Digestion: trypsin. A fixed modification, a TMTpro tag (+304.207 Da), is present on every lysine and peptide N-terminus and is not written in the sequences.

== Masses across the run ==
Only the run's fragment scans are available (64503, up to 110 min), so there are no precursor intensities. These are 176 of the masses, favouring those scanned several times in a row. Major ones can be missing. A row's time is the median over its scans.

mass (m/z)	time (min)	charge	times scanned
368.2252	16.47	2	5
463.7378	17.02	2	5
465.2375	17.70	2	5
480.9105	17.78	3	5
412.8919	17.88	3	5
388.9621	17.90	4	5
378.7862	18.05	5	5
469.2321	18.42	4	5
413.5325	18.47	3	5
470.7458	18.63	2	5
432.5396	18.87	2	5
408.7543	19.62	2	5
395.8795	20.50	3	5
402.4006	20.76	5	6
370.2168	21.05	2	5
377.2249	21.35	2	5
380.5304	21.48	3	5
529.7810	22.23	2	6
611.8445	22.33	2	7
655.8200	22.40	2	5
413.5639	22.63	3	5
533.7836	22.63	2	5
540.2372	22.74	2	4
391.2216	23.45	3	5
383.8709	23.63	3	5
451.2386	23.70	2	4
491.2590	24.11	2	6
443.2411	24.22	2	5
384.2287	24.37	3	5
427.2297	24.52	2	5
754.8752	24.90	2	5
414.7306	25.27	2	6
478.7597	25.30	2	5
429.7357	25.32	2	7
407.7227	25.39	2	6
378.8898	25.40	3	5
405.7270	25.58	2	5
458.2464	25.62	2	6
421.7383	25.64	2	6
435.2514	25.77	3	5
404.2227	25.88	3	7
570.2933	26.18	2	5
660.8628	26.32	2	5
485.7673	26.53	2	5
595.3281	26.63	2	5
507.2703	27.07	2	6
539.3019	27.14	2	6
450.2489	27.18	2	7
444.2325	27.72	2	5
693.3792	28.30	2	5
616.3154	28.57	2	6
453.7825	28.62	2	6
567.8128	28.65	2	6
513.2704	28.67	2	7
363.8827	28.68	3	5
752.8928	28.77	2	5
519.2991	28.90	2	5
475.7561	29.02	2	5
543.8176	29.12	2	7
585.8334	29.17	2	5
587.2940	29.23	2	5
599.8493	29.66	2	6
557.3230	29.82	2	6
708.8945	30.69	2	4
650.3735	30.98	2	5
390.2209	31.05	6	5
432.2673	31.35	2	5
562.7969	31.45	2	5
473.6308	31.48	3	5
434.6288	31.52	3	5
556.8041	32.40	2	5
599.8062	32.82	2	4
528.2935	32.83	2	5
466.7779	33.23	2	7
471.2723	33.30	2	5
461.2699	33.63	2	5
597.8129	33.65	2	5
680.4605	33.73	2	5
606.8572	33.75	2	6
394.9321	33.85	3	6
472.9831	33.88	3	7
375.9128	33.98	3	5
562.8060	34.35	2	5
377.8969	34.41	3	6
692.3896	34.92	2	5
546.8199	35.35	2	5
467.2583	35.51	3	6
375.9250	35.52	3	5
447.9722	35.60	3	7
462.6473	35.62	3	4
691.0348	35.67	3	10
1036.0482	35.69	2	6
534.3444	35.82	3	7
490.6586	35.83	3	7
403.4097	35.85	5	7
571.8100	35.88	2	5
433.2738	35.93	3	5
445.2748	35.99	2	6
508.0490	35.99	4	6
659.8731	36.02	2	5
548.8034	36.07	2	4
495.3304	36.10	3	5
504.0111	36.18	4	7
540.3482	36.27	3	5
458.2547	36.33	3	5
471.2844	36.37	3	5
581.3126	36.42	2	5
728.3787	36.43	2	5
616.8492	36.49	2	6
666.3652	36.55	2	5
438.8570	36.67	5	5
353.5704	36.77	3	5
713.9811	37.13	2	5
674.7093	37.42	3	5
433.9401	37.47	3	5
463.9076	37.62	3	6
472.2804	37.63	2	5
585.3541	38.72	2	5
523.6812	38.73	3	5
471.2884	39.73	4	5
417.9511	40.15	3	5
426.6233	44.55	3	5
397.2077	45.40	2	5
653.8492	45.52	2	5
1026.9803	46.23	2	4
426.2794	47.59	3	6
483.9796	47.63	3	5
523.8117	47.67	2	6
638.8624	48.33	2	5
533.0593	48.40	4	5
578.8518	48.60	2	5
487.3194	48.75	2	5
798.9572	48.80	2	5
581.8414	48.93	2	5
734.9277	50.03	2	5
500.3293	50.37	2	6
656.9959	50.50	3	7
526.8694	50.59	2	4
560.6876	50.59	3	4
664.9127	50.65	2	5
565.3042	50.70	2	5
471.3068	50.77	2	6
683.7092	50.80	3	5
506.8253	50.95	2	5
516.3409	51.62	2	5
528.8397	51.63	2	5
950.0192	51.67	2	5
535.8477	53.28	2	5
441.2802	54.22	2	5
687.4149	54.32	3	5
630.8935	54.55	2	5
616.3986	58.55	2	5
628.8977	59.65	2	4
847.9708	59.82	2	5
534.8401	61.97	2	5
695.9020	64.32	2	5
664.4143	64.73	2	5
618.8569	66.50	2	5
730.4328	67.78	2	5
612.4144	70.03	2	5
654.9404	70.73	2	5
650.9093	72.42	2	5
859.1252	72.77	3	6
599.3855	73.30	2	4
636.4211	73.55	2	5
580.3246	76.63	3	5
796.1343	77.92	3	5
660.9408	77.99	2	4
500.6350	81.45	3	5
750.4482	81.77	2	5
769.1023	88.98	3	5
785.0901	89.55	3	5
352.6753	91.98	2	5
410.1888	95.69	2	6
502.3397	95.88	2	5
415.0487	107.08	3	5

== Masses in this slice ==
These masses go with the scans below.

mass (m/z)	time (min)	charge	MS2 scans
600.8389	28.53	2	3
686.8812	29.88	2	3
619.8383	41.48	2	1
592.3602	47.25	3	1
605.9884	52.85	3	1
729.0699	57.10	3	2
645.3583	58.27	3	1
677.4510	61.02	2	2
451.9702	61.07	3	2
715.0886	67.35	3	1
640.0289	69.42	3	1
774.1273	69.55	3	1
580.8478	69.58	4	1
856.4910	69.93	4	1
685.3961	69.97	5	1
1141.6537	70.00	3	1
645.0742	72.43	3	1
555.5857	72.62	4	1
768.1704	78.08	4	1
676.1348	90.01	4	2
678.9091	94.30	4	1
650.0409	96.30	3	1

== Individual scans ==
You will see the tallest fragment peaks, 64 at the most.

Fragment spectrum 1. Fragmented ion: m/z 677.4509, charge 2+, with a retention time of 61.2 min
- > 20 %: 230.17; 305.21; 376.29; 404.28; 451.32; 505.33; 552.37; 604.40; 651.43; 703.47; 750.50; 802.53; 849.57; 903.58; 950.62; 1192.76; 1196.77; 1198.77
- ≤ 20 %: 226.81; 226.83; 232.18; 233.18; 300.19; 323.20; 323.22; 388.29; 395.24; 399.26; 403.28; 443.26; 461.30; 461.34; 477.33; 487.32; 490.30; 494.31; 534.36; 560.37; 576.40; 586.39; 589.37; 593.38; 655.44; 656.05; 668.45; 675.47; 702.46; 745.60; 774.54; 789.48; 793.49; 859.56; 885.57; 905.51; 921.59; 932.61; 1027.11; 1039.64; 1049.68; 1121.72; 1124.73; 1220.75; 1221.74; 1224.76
Plausible peptides:
- VTVVVTK, probability 0.99
Annotated peaks: b1 404.28 | b4 703.47 | y2 552.37 | b3 604.40 | y3 651.43 | b5 802.53 | y4 750.50 | y6 950.62 | b2 505.33 | y1 451.32 | a1 376.29 | intact tag 305.21 | b6 903.58 | y5 849.57 | b3-18 586.39 | a3 576.40 | parent-18(2+) 668.45 | int(TVV) 300.19 | b2-18 487.32 | a5 774.54 | a4 675.47 | y2-18 534.36 | b6-18 885.57 | y6-18 932.61 | int(TVVV) 399.26 | a2 477.33

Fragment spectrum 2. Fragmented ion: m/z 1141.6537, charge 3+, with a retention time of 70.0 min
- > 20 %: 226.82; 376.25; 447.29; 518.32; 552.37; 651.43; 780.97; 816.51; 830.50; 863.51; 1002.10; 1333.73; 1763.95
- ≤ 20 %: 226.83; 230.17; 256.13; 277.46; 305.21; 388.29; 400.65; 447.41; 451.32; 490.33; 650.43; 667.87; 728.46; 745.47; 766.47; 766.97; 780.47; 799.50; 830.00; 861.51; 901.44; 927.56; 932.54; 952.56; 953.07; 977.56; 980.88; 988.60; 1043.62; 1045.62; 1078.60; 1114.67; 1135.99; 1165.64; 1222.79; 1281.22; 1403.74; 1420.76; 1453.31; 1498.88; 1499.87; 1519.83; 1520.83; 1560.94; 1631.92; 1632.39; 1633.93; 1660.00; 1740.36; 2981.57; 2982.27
Plausible peptides:
- AAAPIAQSNKVPFVSPASTNPDVTK, probability 0.99
Annotated peaks: b11(2+) 830.50 | b3 518.32 | b10(2+) 780.97 | y5 863.51 | y2 552.37 | y14 1763.95 | b2 447.29 | y10 1333.73 | b14(2+) 1002.10 | y3 651.43 | b1 376.25 | y11 1420.76 | b13(2+)+i 953.07 | b11 1660.00 | y6 977.56 | y1 451.32 | b5 728.46 | b15(2+) 1045.62 | b6 799.50 | b13(2+) 952.56 | b7 927.56 | intact tag 305.21 | y8 1165.64 | b10 1560.94 | a3 490.33 | y7 1078.60 | y11-17 1403.74 | y4 766.47 | y12+i 1520.83 | y22(2+) 1453.31 | y12 1519.83 | int(SPA) 256.13

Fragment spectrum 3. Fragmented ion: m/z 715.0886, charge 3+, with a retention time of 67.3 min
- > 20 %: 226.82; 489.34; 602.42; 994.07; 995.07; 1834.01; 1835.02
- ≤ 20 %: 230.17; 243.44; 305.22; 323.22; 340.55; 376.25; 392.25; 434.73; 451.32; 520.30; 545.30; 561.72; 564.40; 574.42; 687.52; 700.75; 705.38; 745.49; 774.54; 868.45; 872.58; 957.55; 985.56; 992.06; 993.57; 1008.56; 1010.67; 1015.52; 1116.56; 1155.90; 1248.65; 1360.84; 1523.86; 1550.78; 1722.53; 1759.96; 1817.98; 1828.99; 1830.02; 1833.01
Plausible peptides:
- SGAGQYFTPRPLIK, probability 0.90
Annotated peaks: y1 451.32 | b5 705.38 | y4 774.54 | b3 520.30 | intact tag 305.22 | y2 564.40 | b8 1116.56 | y6-17 1010.67 | b7 1015.52 | b6 868.45 | b1 392.25

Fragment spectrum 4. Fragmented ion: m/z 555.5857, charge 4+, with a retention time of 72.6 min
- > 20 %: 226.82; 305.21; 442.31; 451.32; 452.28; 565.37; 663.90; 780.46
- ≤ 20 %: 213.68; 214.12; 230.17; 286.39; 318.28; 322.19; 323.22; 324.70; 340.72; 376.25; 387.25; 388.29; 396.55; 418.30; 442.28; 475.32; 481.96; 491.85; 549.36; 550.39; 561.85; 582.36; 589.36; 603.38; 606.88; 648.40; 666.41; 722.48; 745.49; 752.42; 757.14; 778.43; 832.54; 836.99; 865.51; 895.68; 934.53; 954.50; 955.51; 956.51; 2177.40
Plausible peptides:
- FLTNLNDDVKK, probability 0.99
Annotated peaks: y1 451.32 | b2 565.37 | y2(2+) 442.31 | b4 780.46 | b1 452.28 | intact tag 305.21 | y6(2+) 663.90 | y5(2+) 606.88 | b3-18 648.40 | b3 666.41 | y3(2+) 491.85 | y4(2+) 549.36

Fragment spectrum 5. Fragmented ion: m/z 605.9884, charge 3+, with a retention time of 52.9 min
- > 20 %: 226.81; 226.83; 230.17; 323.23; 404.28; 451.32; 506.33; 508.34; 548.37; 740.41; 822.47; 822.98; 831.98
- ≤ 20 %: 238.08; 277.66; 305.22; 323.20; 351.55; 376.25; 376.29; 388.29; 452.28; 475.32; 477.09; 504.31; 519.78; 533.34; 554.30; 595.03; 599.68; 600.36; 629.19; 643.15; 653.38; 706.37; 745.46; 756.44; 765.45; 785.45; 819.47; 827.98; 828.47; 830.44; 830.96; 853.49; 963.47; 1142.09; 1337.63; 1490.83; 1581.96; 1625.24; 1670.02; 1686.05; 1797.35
Plausible peptides:
- AQSDADALSVHLER, probability 0.99
Annotated peaks: y6 740.41 | y5 653.38 | b1 376.25 | intact tag 305.22 | y7 853.49 | b7 963.47 | b4 706.37 | y4 554.30 | y4(2+) 277.66 | b2 504.31

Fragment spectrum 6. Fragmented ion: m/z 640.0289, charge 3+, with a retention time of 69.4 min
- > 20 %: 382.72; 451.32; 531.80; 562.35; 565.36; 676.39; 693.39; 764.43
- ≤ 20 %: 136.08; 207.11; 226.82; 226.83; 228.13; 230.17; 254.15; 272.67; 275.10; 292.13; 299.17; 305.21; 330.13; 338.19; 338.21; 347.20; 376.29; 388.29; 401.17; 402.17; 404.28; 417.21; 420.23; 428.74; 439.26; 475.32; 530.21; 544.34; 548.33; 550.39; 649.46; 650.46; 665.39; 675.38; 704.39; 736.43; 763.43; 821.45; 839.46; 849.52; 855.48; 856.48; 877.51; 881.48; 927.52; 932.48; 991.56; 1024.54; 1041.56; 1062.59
Plausible peptides:
- VASMAINAYQNK, probability 0.99
Annotated peaks: b5 764.43 | y2 565.36 | b4 693.39 | y1 451.32 | b3 562.35 | y3-17 676.39 | b6 877.51 | Y immonium 136.08 | y4 856.48 | b1 404.28 | b8 1062.59 | b3-18 544.34 | b4-18 675.38 | b2 475.32 | b7 991.56 | intact tag 305.21 | int(IN) 228.13 | y2-17 548.33 | a4 665.39 | int(AIN) 299.17 | a5 736.43 | y5 927.52 | y4-17 839.46 | y6 1041.56 | a1 376.29 | a6 849.52 | int(YQ) 292.13 | y4-17(2+) 420.23 | y4(2+) 428.74 | y6-17 1024.54

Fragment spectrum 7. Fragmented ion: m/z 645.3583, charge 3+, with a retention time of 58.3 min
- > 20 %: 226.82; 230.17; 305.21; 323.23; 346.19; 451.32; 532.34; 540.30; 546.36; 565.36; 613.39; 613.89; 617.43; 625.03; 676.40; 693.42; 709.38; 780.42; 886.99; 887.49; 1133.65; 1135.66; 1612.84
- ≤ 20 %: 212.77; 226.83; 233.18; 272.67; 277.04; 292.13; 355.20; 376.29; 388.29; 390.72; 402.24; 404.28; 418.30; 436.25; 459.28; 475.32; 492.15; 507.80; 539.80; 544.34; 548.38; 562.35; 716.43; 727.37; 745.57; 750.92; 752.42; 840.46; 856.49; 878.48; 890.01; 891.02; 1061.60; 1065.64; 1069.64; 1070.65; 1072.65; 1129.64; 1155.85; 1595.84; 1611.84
Relative to scan 6, the neutral mass is about 15.99 Da heavier. Shared peaks include that scan's b1, b2, b3, y1, y2 and y4. Moved by the same mass: scan 6's b4 to 709.38, b5 to 780.42.
Plausible peptides:
- VASM(ox)AINAYQNK, probability 0.99
Annotated peaks: y1 451.32 | b5 780.42 | y2 565.36 | b4 709.38 | intact tag 305.21 | y3-17 676.40 | y3 693.42 | b1 404.28 | b3-18 544.34 | b2 475.32 | b3 562.35 | b5-64 716.43 | a1 376.29 | y4 856.49

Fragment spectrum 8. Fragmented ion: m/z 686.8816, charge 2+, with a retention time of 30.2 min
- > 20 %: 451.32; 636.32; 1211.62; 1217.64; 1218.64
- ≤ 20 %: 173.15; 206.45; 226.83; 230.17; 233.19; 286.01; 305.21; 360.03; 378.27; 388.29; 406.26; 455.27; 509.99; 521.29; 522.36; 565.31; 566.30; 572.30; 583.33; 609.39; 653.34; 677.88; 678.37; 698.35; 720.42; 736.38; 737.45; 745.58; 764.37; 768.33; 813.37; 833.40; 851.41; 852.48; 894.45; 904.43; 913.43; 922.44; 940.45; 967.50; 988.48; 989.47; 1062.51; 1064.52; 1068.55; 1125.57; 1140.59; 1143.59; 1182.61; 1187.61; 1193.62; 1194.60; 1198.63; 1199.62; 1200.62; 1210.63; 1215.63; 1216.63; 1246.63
Plausible peptides:
- TDDQSAK, probability 0.99
Annotated peaks: b3 636.32 | y1 451.32 | y4 737.45 | b2 521.29 | y3 609.39 | y2 522.36 | b4 764.37 | b5 851.41 | y5 852.48 | b6 922.44 | b1 406.26 | intact tag 305.21 | y6 967.50 | parent-18(2+) 677.88 | y4-17 720.42 | parent-17(2+) 678.37 | a4 736.38 | a6 894.45 | b6-18 904.43 | b5-18 833.40 | a1 378.27

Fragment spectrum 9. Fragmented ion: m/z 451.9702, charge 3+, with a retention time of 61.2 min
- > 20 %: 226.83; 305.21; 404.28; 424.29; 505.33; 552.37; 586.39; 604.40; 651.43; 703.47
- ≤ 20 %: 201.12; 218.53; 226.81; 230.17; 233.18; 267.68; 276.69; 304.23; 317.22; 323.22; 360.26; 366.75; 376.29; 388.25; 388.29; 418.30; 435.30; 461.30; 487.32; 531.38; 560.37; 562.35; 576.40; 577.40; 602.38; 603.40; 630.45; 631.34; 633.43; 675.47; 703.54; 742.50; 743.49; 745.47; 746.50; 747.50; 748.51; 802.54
Same neutral mass as scan 1, at another charge and at about the same time. The peaks in common include that scan's b1, b2, b3, b4, b5, y2 and y3.
Plausible peptides:
- VTVVVTK, probability 0.90
Annotated peaks: b3 604.40 | y2 552.37 | b2 505.33 | b4 703.47 | b1 404.28 | b3-18 586.39 | y3 651.43 | intact tag 305.21 | b2-18 487.32 | a3 576.40 | a4 675.47 | a1 376.29 | b5 802.54 | int(TV) 201.12 | y3-18(2+) 317.22 | y4-18(2+) 366.75 | y2(2+) 276.69 | y2-18(2+) 267.68 | y3-18 633.43

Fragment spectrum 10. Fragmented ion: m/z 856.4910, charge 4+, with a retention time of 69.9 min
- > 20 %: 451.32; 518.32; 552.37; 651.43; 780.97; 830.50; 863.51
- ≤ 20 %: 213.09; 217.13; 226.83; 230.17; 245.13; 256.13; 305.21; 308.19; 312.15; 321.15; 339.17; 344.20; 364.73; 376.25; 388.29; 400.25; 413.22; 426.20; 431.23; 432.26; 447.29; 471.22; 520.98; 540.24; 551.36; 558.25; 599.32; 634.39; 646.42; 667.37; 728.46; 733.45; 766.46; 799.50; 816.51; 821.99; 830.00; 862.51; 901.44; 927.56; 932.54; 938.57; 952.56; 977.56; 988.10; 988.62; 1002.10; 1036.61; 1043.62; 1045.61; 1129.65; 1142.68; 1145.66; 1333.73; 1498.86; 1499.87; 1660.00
The same neutral mass as scan 2, in a different charge state and at about the same time. Shared peaks include that scan's b15(2+), y1, y2, y3, y4, y5, y6 and y10.
Plausible peptides:
- AAAPIAQSNKVPFVSPASTNPDVTK, probability 0.99
Annotated peaks: b11(2+) 830.50 | y5 863.51 | y2 552.37 | b3 518.32 | b10(2+) 780.97 | y1 451.32 | y3 651.43 | y5(2+) 432.26 | b15(2+) 1045.61 | b14(2+) 1002.10 | b5 728.46 | y4 766.46 | b13(2+) 952.56 | int(PD) 213.09 | b6 799.50 | b2 447.29 | int(PFVS) 431.23 | b1 376.25 | intact tag 305.21 | y6 977.56 | int(PF) 245.13 | int(PASTN) 471.22 | b7 927.56 | int(SPA) 256.13 | int(PDV) 312.15 | b11-17(2+) 821.99 | int(SNKV) 733.45 | int(VPF) 344.20 | b15-18(2+) 1036.61 | b11 1660.00 | int(NPDV) 426.20 | int(SNK) 634.39 | int(PF-28) 217.13 | y10(2+) 667.37 | b17(2+) 1129.65 | int(NKV) 646.42 | int(PFVSPA) 599.32 | y10 1333.73

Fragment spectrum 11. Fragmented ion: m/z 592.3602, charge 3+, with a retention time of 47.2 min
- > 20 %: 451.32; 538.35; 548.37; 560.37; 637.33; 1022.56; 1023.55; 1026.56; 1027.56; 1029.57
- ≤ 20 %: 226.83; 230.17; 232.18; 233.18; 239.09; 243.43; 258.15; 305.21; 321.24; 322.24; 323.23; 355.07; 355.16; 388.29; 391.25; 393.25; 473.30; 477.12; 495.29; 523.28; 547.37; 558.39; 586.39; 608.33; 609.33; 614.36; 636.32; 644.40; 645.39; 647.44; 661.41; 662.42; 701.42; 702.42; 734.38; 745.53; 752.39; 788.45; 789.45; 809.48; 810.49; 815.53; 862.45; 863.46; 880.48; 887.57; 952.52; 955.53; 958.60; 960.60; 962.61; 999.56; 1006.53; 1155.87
Plausible peptides:
- M(ox)ANSAKPK, probability 0.65
Annotated peaks: y2 548.37 | b3 637.33 | y1 451.32 | b2 523.28 | intact tag 305.21 | y7(2+) 662.42 | a3 609.33 | a2 495.29 | b6(2+) 614.36

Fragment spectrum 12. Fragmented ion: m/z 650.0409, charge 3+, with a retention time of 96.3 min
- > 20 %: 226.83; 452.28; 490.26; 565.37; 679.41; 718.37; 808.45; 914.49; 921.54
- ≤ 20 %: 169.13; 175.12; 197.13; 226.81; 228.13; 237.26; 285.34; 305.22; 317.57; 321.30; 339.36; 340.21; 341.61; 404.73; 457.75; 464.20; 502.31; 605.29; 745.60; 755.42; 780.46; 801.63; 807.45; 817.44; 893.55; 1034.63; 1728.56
Plausible peptides:
- FINELLPVIDSLDR, probability 0.99
Annotated peaks: y8 914.49 | b4 808.45 | b3 679.41 | b1 452.28 | y4 490.26 | b5 921.54 | y6 718.37 | b2 565.37 | int(PV-28) 169.13 | y7 817.44 | y5 605.29 | a4 780.46 | int(PV) 197.13 | b6 1034.63 | y8(2+) 457.75 | y1 175.12 | intact tag 305.22 | int(IN) 228.13

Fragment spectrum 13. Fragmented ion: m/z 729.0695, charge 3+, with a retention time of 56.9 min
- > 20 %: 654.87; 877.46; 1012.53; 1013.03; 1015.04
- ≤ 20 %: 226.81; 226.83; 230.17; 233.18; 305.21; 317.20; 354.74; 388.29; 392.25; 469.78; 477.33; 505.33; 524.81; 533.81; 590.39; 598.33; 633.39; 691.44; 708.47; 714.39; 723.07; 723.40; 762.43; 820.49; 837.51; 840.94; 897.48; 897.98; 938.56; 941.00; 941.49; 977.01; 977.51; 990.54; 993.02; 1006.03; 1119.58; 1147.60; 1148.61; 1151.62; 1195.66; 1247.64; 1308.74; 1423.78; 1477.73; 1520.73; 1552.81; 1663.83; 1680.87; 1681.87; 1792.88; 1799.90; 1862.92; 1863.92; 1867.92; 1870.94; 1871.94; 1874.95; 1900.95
Plausible peptides:
- SIQEDLEQTETKR, probability 0.99
Annotated peaks: b5 877.46 | y8(2+) 654.87 | b1 392.25 | b2 505.33 | y6(2+) 533.81 | b3 633.39 | parent-17(3+) 723.40 | b7 1119.58 | b6 990.54 | y12(2+)+i 897.98 | y10 1552.81 | intact tag 305.21 | y8 1308.74 | y7 1195.66 | y5 938.56 | b4 762.43 | y12(2+) 897.48 | y3(2+) 354.74 | y9 1423.78 | y11(2+) 840.94 | y11+i 1681.87 | parent-18(3+) 723.07 | y3 708.47 | y4-17 820.49 | y3-17 691.44 | y4 837.51 | a2 477.33 | y2-17 590.39 | y11 1680.87 | y7(2+) 598.33 | b8 1247.64 | y11-17 1663.83 | y6-18(2+) 524.81 | y5(2+) 469.78 | b10 1477.73

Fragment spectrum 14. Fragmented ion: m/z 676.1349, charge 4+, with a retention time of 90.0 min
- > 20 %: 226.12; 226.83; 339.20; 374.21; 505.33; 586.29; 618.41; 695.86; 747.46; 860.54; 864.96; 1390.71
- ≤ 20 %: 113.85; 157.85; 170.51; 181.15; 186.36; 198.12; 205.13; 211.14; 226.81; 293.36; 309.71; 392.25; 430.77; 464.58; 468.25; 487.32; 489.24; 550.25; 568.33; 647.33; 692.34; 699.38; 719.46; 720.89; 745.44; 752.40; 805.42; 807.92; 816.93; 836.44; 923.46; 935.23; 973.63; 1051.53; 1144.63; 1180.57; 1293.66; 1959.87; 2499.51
Plausible peptides:
- SLIELLPQLPLEQSHLPDAQR, probability 0.99
Annotated peaks: b4 747.46 | y12(2+) 695.86 | b5 860.54 | int(PQ) 226.12 | y5 586.29 | b3 618.41 | y12 1390.71 | b2 505.33 | y3 374.21 | int(LPQ) 339.20 | y15(2+) 864.96 | y13(2+) 752.40 | y8 923.46 | y6 699.38 | b6 973.63 | int(PLEQSH) 692.34 | y9 1051.53 | int(PQ-28) 198.12 | b1 392.25 | y7 836.44 | y10 1180.57 | int(LP) 211.14 | y11 1293.66 | y4 489.24 | a4 719.46 | y11(2+) 647.33 | b2-18 487.32 | int(PLEQ) 468.25 | y14-17(2+) 807.92

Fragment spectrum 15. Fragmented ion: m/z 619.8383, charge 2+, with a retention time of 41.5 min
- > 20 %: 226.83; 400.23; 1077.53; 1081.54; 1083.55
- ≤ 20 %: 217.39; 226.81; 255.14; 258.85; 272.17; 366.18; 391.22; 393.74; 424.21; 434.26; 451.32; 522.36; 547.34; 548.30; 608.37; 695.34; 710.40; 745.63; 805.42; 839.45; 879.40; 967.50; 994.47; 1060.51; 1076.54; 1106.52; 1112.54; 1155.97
Plausible peptides:
- EIYEQPR, probability 0.99
Annotated peaks: y3 400.23 | b2 547.34 | b4 839.45 | b3 710.40 | y2-17 255.14 | b1 434.26 | y6 805.42 | b5 967.50 | y2 272.17

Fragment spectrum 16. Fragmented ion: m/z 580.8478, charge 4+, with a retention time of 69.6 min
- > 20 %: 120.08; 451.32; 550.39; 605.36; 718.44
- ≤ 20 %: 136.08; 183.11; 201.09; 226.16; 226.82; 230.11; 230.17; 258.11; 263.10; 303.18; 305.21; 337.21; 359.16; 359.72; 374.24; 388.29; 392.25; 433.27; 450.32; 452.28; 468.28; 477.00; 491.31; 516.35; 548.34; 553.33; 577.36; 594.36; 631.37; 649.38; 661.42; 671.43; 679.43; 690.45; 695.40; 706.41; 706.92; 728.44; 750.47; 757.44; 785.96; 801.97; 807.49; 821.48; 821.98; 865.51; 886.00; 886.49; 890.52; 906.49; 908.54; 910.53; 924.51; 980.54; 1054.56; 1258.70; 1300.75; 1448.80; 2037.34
Plausible peptides:
- SVNIFDKTGAEVK, probability 0.99
Annotated peaks: b3 605.36 | y1 451.32 | b4 718.44 | y2 550.39 | F immonium 120.08 | b2 491.31 | y3 679.43 | intact tag 305.21 | b1 392.25 | b7(2+) 706.92 | y8(2+) 728.44 | y5 807.49 | int(DK) 548.34 | int(FDK) 695.40 | a4 690.45 | int(DKT-18) 631.37 | y4 750.47 | y3-18 661.42 | y9(2+) 801.97 | b9(2+) 785.96 | b8(2+) 757.44 | int(DKT) 649.38 | a3 577.36 | int(DKTG) 706.41 | b6 980.54 | int(FD) 263.10 | y6 908.54 | b10(2+)+i 821.98 | b11(2+)+i 886.49 | int(AE) 201.09 | b5 865.51 | int(TGAE) 359.16 | b11(2+) 886.00 | b10(2+) 821.48 | int(GAE) 258.11 | y6-18 890.52 | int(TGA) 230.11 | y1(2+) 226.16

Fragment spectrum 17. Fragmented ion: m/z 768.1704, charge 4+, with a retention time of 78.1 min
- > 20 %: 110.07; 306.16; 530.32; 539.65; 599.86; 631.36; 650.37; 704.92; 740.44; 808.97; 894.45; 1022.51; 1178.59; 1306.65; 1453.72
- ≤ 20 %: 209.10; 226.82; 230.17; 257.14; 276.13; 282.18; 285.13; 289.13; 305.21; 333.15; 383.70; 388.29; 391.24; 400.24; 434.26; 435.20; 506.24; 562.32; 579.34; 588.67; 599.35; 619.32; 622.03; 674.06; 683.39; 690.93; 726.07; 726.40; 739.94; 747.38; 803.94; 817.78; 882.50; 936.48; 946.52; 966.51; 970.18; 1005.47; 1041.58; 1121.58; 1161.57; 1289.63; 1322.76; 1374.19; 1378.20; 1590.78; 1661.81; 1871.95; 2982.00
Plausible peptides:
- EQFGKPIAHFQGVQFQLAEMR, probability 0.99
Annotated peaks: b5(2+) 599.86 | b8(2+) 740.44 | b9(3+) 539.65 | y10 1178.59 | y8 1022.51 | b7(2+) 704.92 | y7 894.45 | y11 1306.65 | b12(3+) 650.37 | y12 1453.72 | H immonium 110.07 | y2 306.16 | b9(2+) 808.97 | b11(3+) 631.36 | b13(3+) 683.39 | y6 747.38 | y5 619.32 | b14(3+) 726.07 | y4 506.24 | b10(3+) 588.67 | b2 562.32 | y9 1121.58 | y11-17 1289.63 | b16(3+) 817.78 | b1 434.26 | y13 1590.78 | y16(2+) 936.48 | y8-17 1005.47 | int(QF) 276.13 | y3 435.20 | int(QFG) 333.15 | intact tag 305.21 | int(PIA) 282.18 | y16 1871.95 | b10(2+) 882.50 | int(HF) 285.13 | y10-17 1161.57 | y14 1661.81 | y2-17 289.13 | int(AH) 209.10 | int(HF-28) 257.14

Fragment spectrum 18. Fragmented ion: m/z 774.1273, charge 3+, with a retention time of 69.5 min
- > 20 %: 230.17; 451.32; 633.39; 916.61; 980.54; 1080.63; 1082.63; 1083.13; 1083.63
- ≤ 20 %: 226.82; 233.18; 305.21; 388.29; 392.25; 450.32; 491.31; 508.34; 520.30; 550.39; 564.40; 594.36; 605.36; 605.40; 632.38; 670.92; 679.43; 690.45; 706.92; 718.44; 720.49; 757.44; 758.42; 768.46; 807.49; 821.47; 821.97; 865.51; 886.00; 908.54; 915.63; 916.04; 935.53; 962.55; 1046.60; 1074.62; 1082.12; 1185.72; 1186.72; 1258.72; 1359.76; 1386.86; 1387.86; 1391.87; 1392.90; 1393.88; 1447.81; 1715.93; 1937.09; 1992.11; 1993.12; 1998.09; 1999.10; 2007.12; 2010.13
Same neutral mass as scan 16, at another charge and at about the same time. Recurring here: scan 16's b7(2+), b10(2+), b11(2+), y1, y2, y3, y5 and y6.
Plausible peptides:
- SVNIFDKTGAEVK, probability 0.99
Annotated peaks: y1 451.32 | b6 980.54 | y7(2+) 670.92 | y5 807.49 | b1 392.25 | y6 908.54 | intact tag 305.21 | b3 605.36 | b4 718.44 | y2 550.39 | b11(2+) 886.00 | b2 491.31 | y3 679.43 | b7(2+) 706.92 | parent-17(3+) 768.46 | b12(2+) 935.53 | b5 865.51 | b10(2+)+i 821.97 | a4 690.45 | b10(2+) 821.47
Probably co-isolated: SAGIPVGVIK/2 at m/z 775.00, with b3 520.30 | y2 564.40 | b4 633.39 | y4 720.49 | y6 916.61

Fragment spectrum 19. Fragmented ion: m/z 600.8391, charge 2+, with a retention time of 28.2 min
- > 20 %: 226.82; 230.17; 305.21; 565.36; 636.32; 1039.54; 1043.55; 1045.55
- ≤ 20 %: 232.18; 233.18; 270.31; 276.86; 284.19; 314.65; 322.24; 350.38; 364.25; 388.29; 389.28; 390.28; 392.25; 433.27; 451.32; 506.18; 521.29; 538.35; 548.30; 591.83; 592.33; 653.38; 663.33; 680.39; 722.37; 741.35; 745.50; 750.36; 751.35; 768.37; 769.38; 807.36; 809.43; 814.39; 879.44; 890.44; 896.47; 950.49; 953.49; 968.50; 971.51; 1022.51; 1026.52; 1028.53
Plausible peptides: no peptide assigned

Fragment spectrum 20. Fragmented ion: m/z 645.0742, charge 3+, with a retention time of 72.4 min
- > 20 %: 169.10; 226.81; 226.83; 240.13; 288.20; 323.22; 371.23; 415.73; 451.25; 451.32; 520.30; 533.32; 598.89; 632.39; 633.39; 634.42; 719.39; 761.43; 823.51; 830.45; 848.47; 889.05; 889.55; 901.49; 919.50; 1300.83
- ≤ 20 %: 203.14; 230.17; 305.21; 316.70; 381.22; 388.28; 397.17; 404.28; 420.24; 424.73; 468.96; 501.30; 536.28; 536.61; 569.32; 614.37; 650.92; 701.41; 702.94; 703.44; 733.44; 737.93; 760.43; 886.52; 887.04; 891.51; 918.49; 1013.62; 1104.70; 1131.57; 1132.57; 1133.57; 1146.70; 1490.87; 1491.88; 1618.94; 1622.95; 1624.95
Plausible peptides:
- SAGIPVGVIKDIR, probability 0.90
Annotated peaks: y2 288.20 | b11(2+) 823.51 | y9 1300.83 | b4 633.39 | b3 520.30 | y9(2+) 650.92 | intact tag 305.21 | b7 886.52 | y7 1104.70

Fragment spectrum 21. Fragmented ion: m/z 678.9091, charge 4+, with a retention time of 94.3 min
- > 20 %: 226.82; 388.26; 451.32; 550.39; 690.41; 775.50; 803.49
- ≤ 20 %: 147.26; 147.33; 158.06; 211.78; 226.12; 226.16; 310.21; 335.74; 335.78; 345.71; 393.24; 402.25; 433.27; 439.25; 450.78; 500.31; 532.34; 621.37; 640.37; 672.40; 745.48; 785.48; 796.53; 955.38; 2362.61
Plausible peptides:
- QVASLPVIELVNAIDAPQVK, probability 0.90
Annotated peaks: b5 803.49 | y1 451.32 | y2 550.39 | y4 775.50 | y4(2+) 388.26 | b4 690.41 | b4-18 672.40 | int(PQ) 226.12 | b2 532.34 | int(PVIE) 439.25 | b5-18 785.48 | int(LPV) 310.21 | b1 433.27

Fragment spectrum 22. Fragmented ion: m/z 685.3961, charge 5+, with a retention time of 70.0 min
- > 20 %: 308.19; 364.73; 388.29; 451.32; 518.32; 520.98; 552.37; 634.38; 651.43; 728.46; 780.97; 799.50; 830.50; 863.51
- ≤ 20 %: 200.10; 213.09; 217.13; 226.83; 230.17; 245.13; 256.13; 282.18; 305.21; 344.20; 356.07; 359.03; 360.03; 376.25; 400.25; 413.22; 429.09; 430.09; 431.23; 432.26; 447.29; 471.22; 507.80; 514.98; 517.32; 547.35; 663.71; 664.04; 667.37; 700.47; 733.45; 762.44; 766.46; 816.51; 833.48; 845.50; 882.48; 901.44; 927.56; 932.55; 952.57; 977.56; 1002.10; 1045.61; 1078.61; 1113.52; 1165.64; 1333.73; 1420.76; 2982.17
Same neutral mass as scan 2, in a different charge state and at about the same time. Shared peaks include that scan's y3, y4, y5, y6, y7, y8, y10 and y11.
Plausible peptides:
- AAAPIAQSNKVPFVSPASTNPDVTK, probability 0.99
Annotated peaks: b3 518.32 | y2 552.37 | y5 863.51 | b5 728.46 | b11(2+) 830.50 | y1 451.32 | b6 799.50 | b10(2+) 780.97 | y3 651.43 | int(SNK) 634.38 | int(PF) 245.13 | int(SNKV) 733.45 | intact tag 305.21 | y5(2+) 432.26 | b2 447.29 | y4 766.46 | y10(2+) 667.37 | int(PFVS) 431.23 | int(PD) 213.09 | int(NK) 547.35 | int(VPF) 344.20 | y14(2+) 882.48 | y10 1333.73 | int(PF-28) 217.13 | int(QSNK) 762.44 | y6 977.56 | int(AQ) 200.10 | int(SPA) 256.13 | b1 376.25 | a5 700.47 | int(PASTN) 471.22 | b15(2+) 1045.61 | b14(2+) 1002.10 | y5-18 845.50 | b7 927.56 | y8 1165.64 | y7 1078.61 | int(API) 282.18 | y11 1420.76 | b13(2+) 952.57

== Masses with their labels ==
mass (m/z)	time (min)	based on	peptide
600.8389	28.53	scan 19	no label
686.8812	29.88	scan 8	TDDQSAK
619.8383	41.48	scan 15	EIYEQPR
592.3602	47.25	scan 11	M(ox)ANSAKPK (uncertain)
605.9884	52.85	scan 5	AQSDADALSVHLER
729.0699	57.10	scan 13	SIQEDLEQTETKR
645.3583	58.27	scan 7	VASM(ox)AINAYQNK
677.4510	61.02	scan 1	VTVVVTK
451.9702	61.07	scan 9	VTVVVTK
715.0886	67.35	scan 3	SGAGQYFTPRPLIK
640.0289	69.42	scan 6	VASMAINAYQNK
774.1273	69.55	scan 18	SVNIFDKTGAEVK
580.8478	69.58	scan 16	SVNIFDKTGAEVK
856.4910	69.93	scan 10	AAAPIAQSNKVPFVSPASTNPDVTK
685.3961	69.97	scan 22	AAAPIAQSNKVPFVSPASTNPDVTK
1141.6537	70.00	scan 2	AAAPIAQSNKVPFVSPASTNPDVTK
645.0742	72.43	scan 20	SAGIPVGVIKDIR
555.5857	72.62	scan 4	FLTNLNDDVKK
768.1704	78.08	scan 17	EQFGKPIAHFQGVQFQLAEMR
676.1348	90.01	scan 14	SLIELLPQLPLEQSHLPDAQR
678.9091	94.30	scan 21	QVASLPVIELVNAIDAPQVK
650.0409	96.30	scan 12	FINELLPVIDSLDR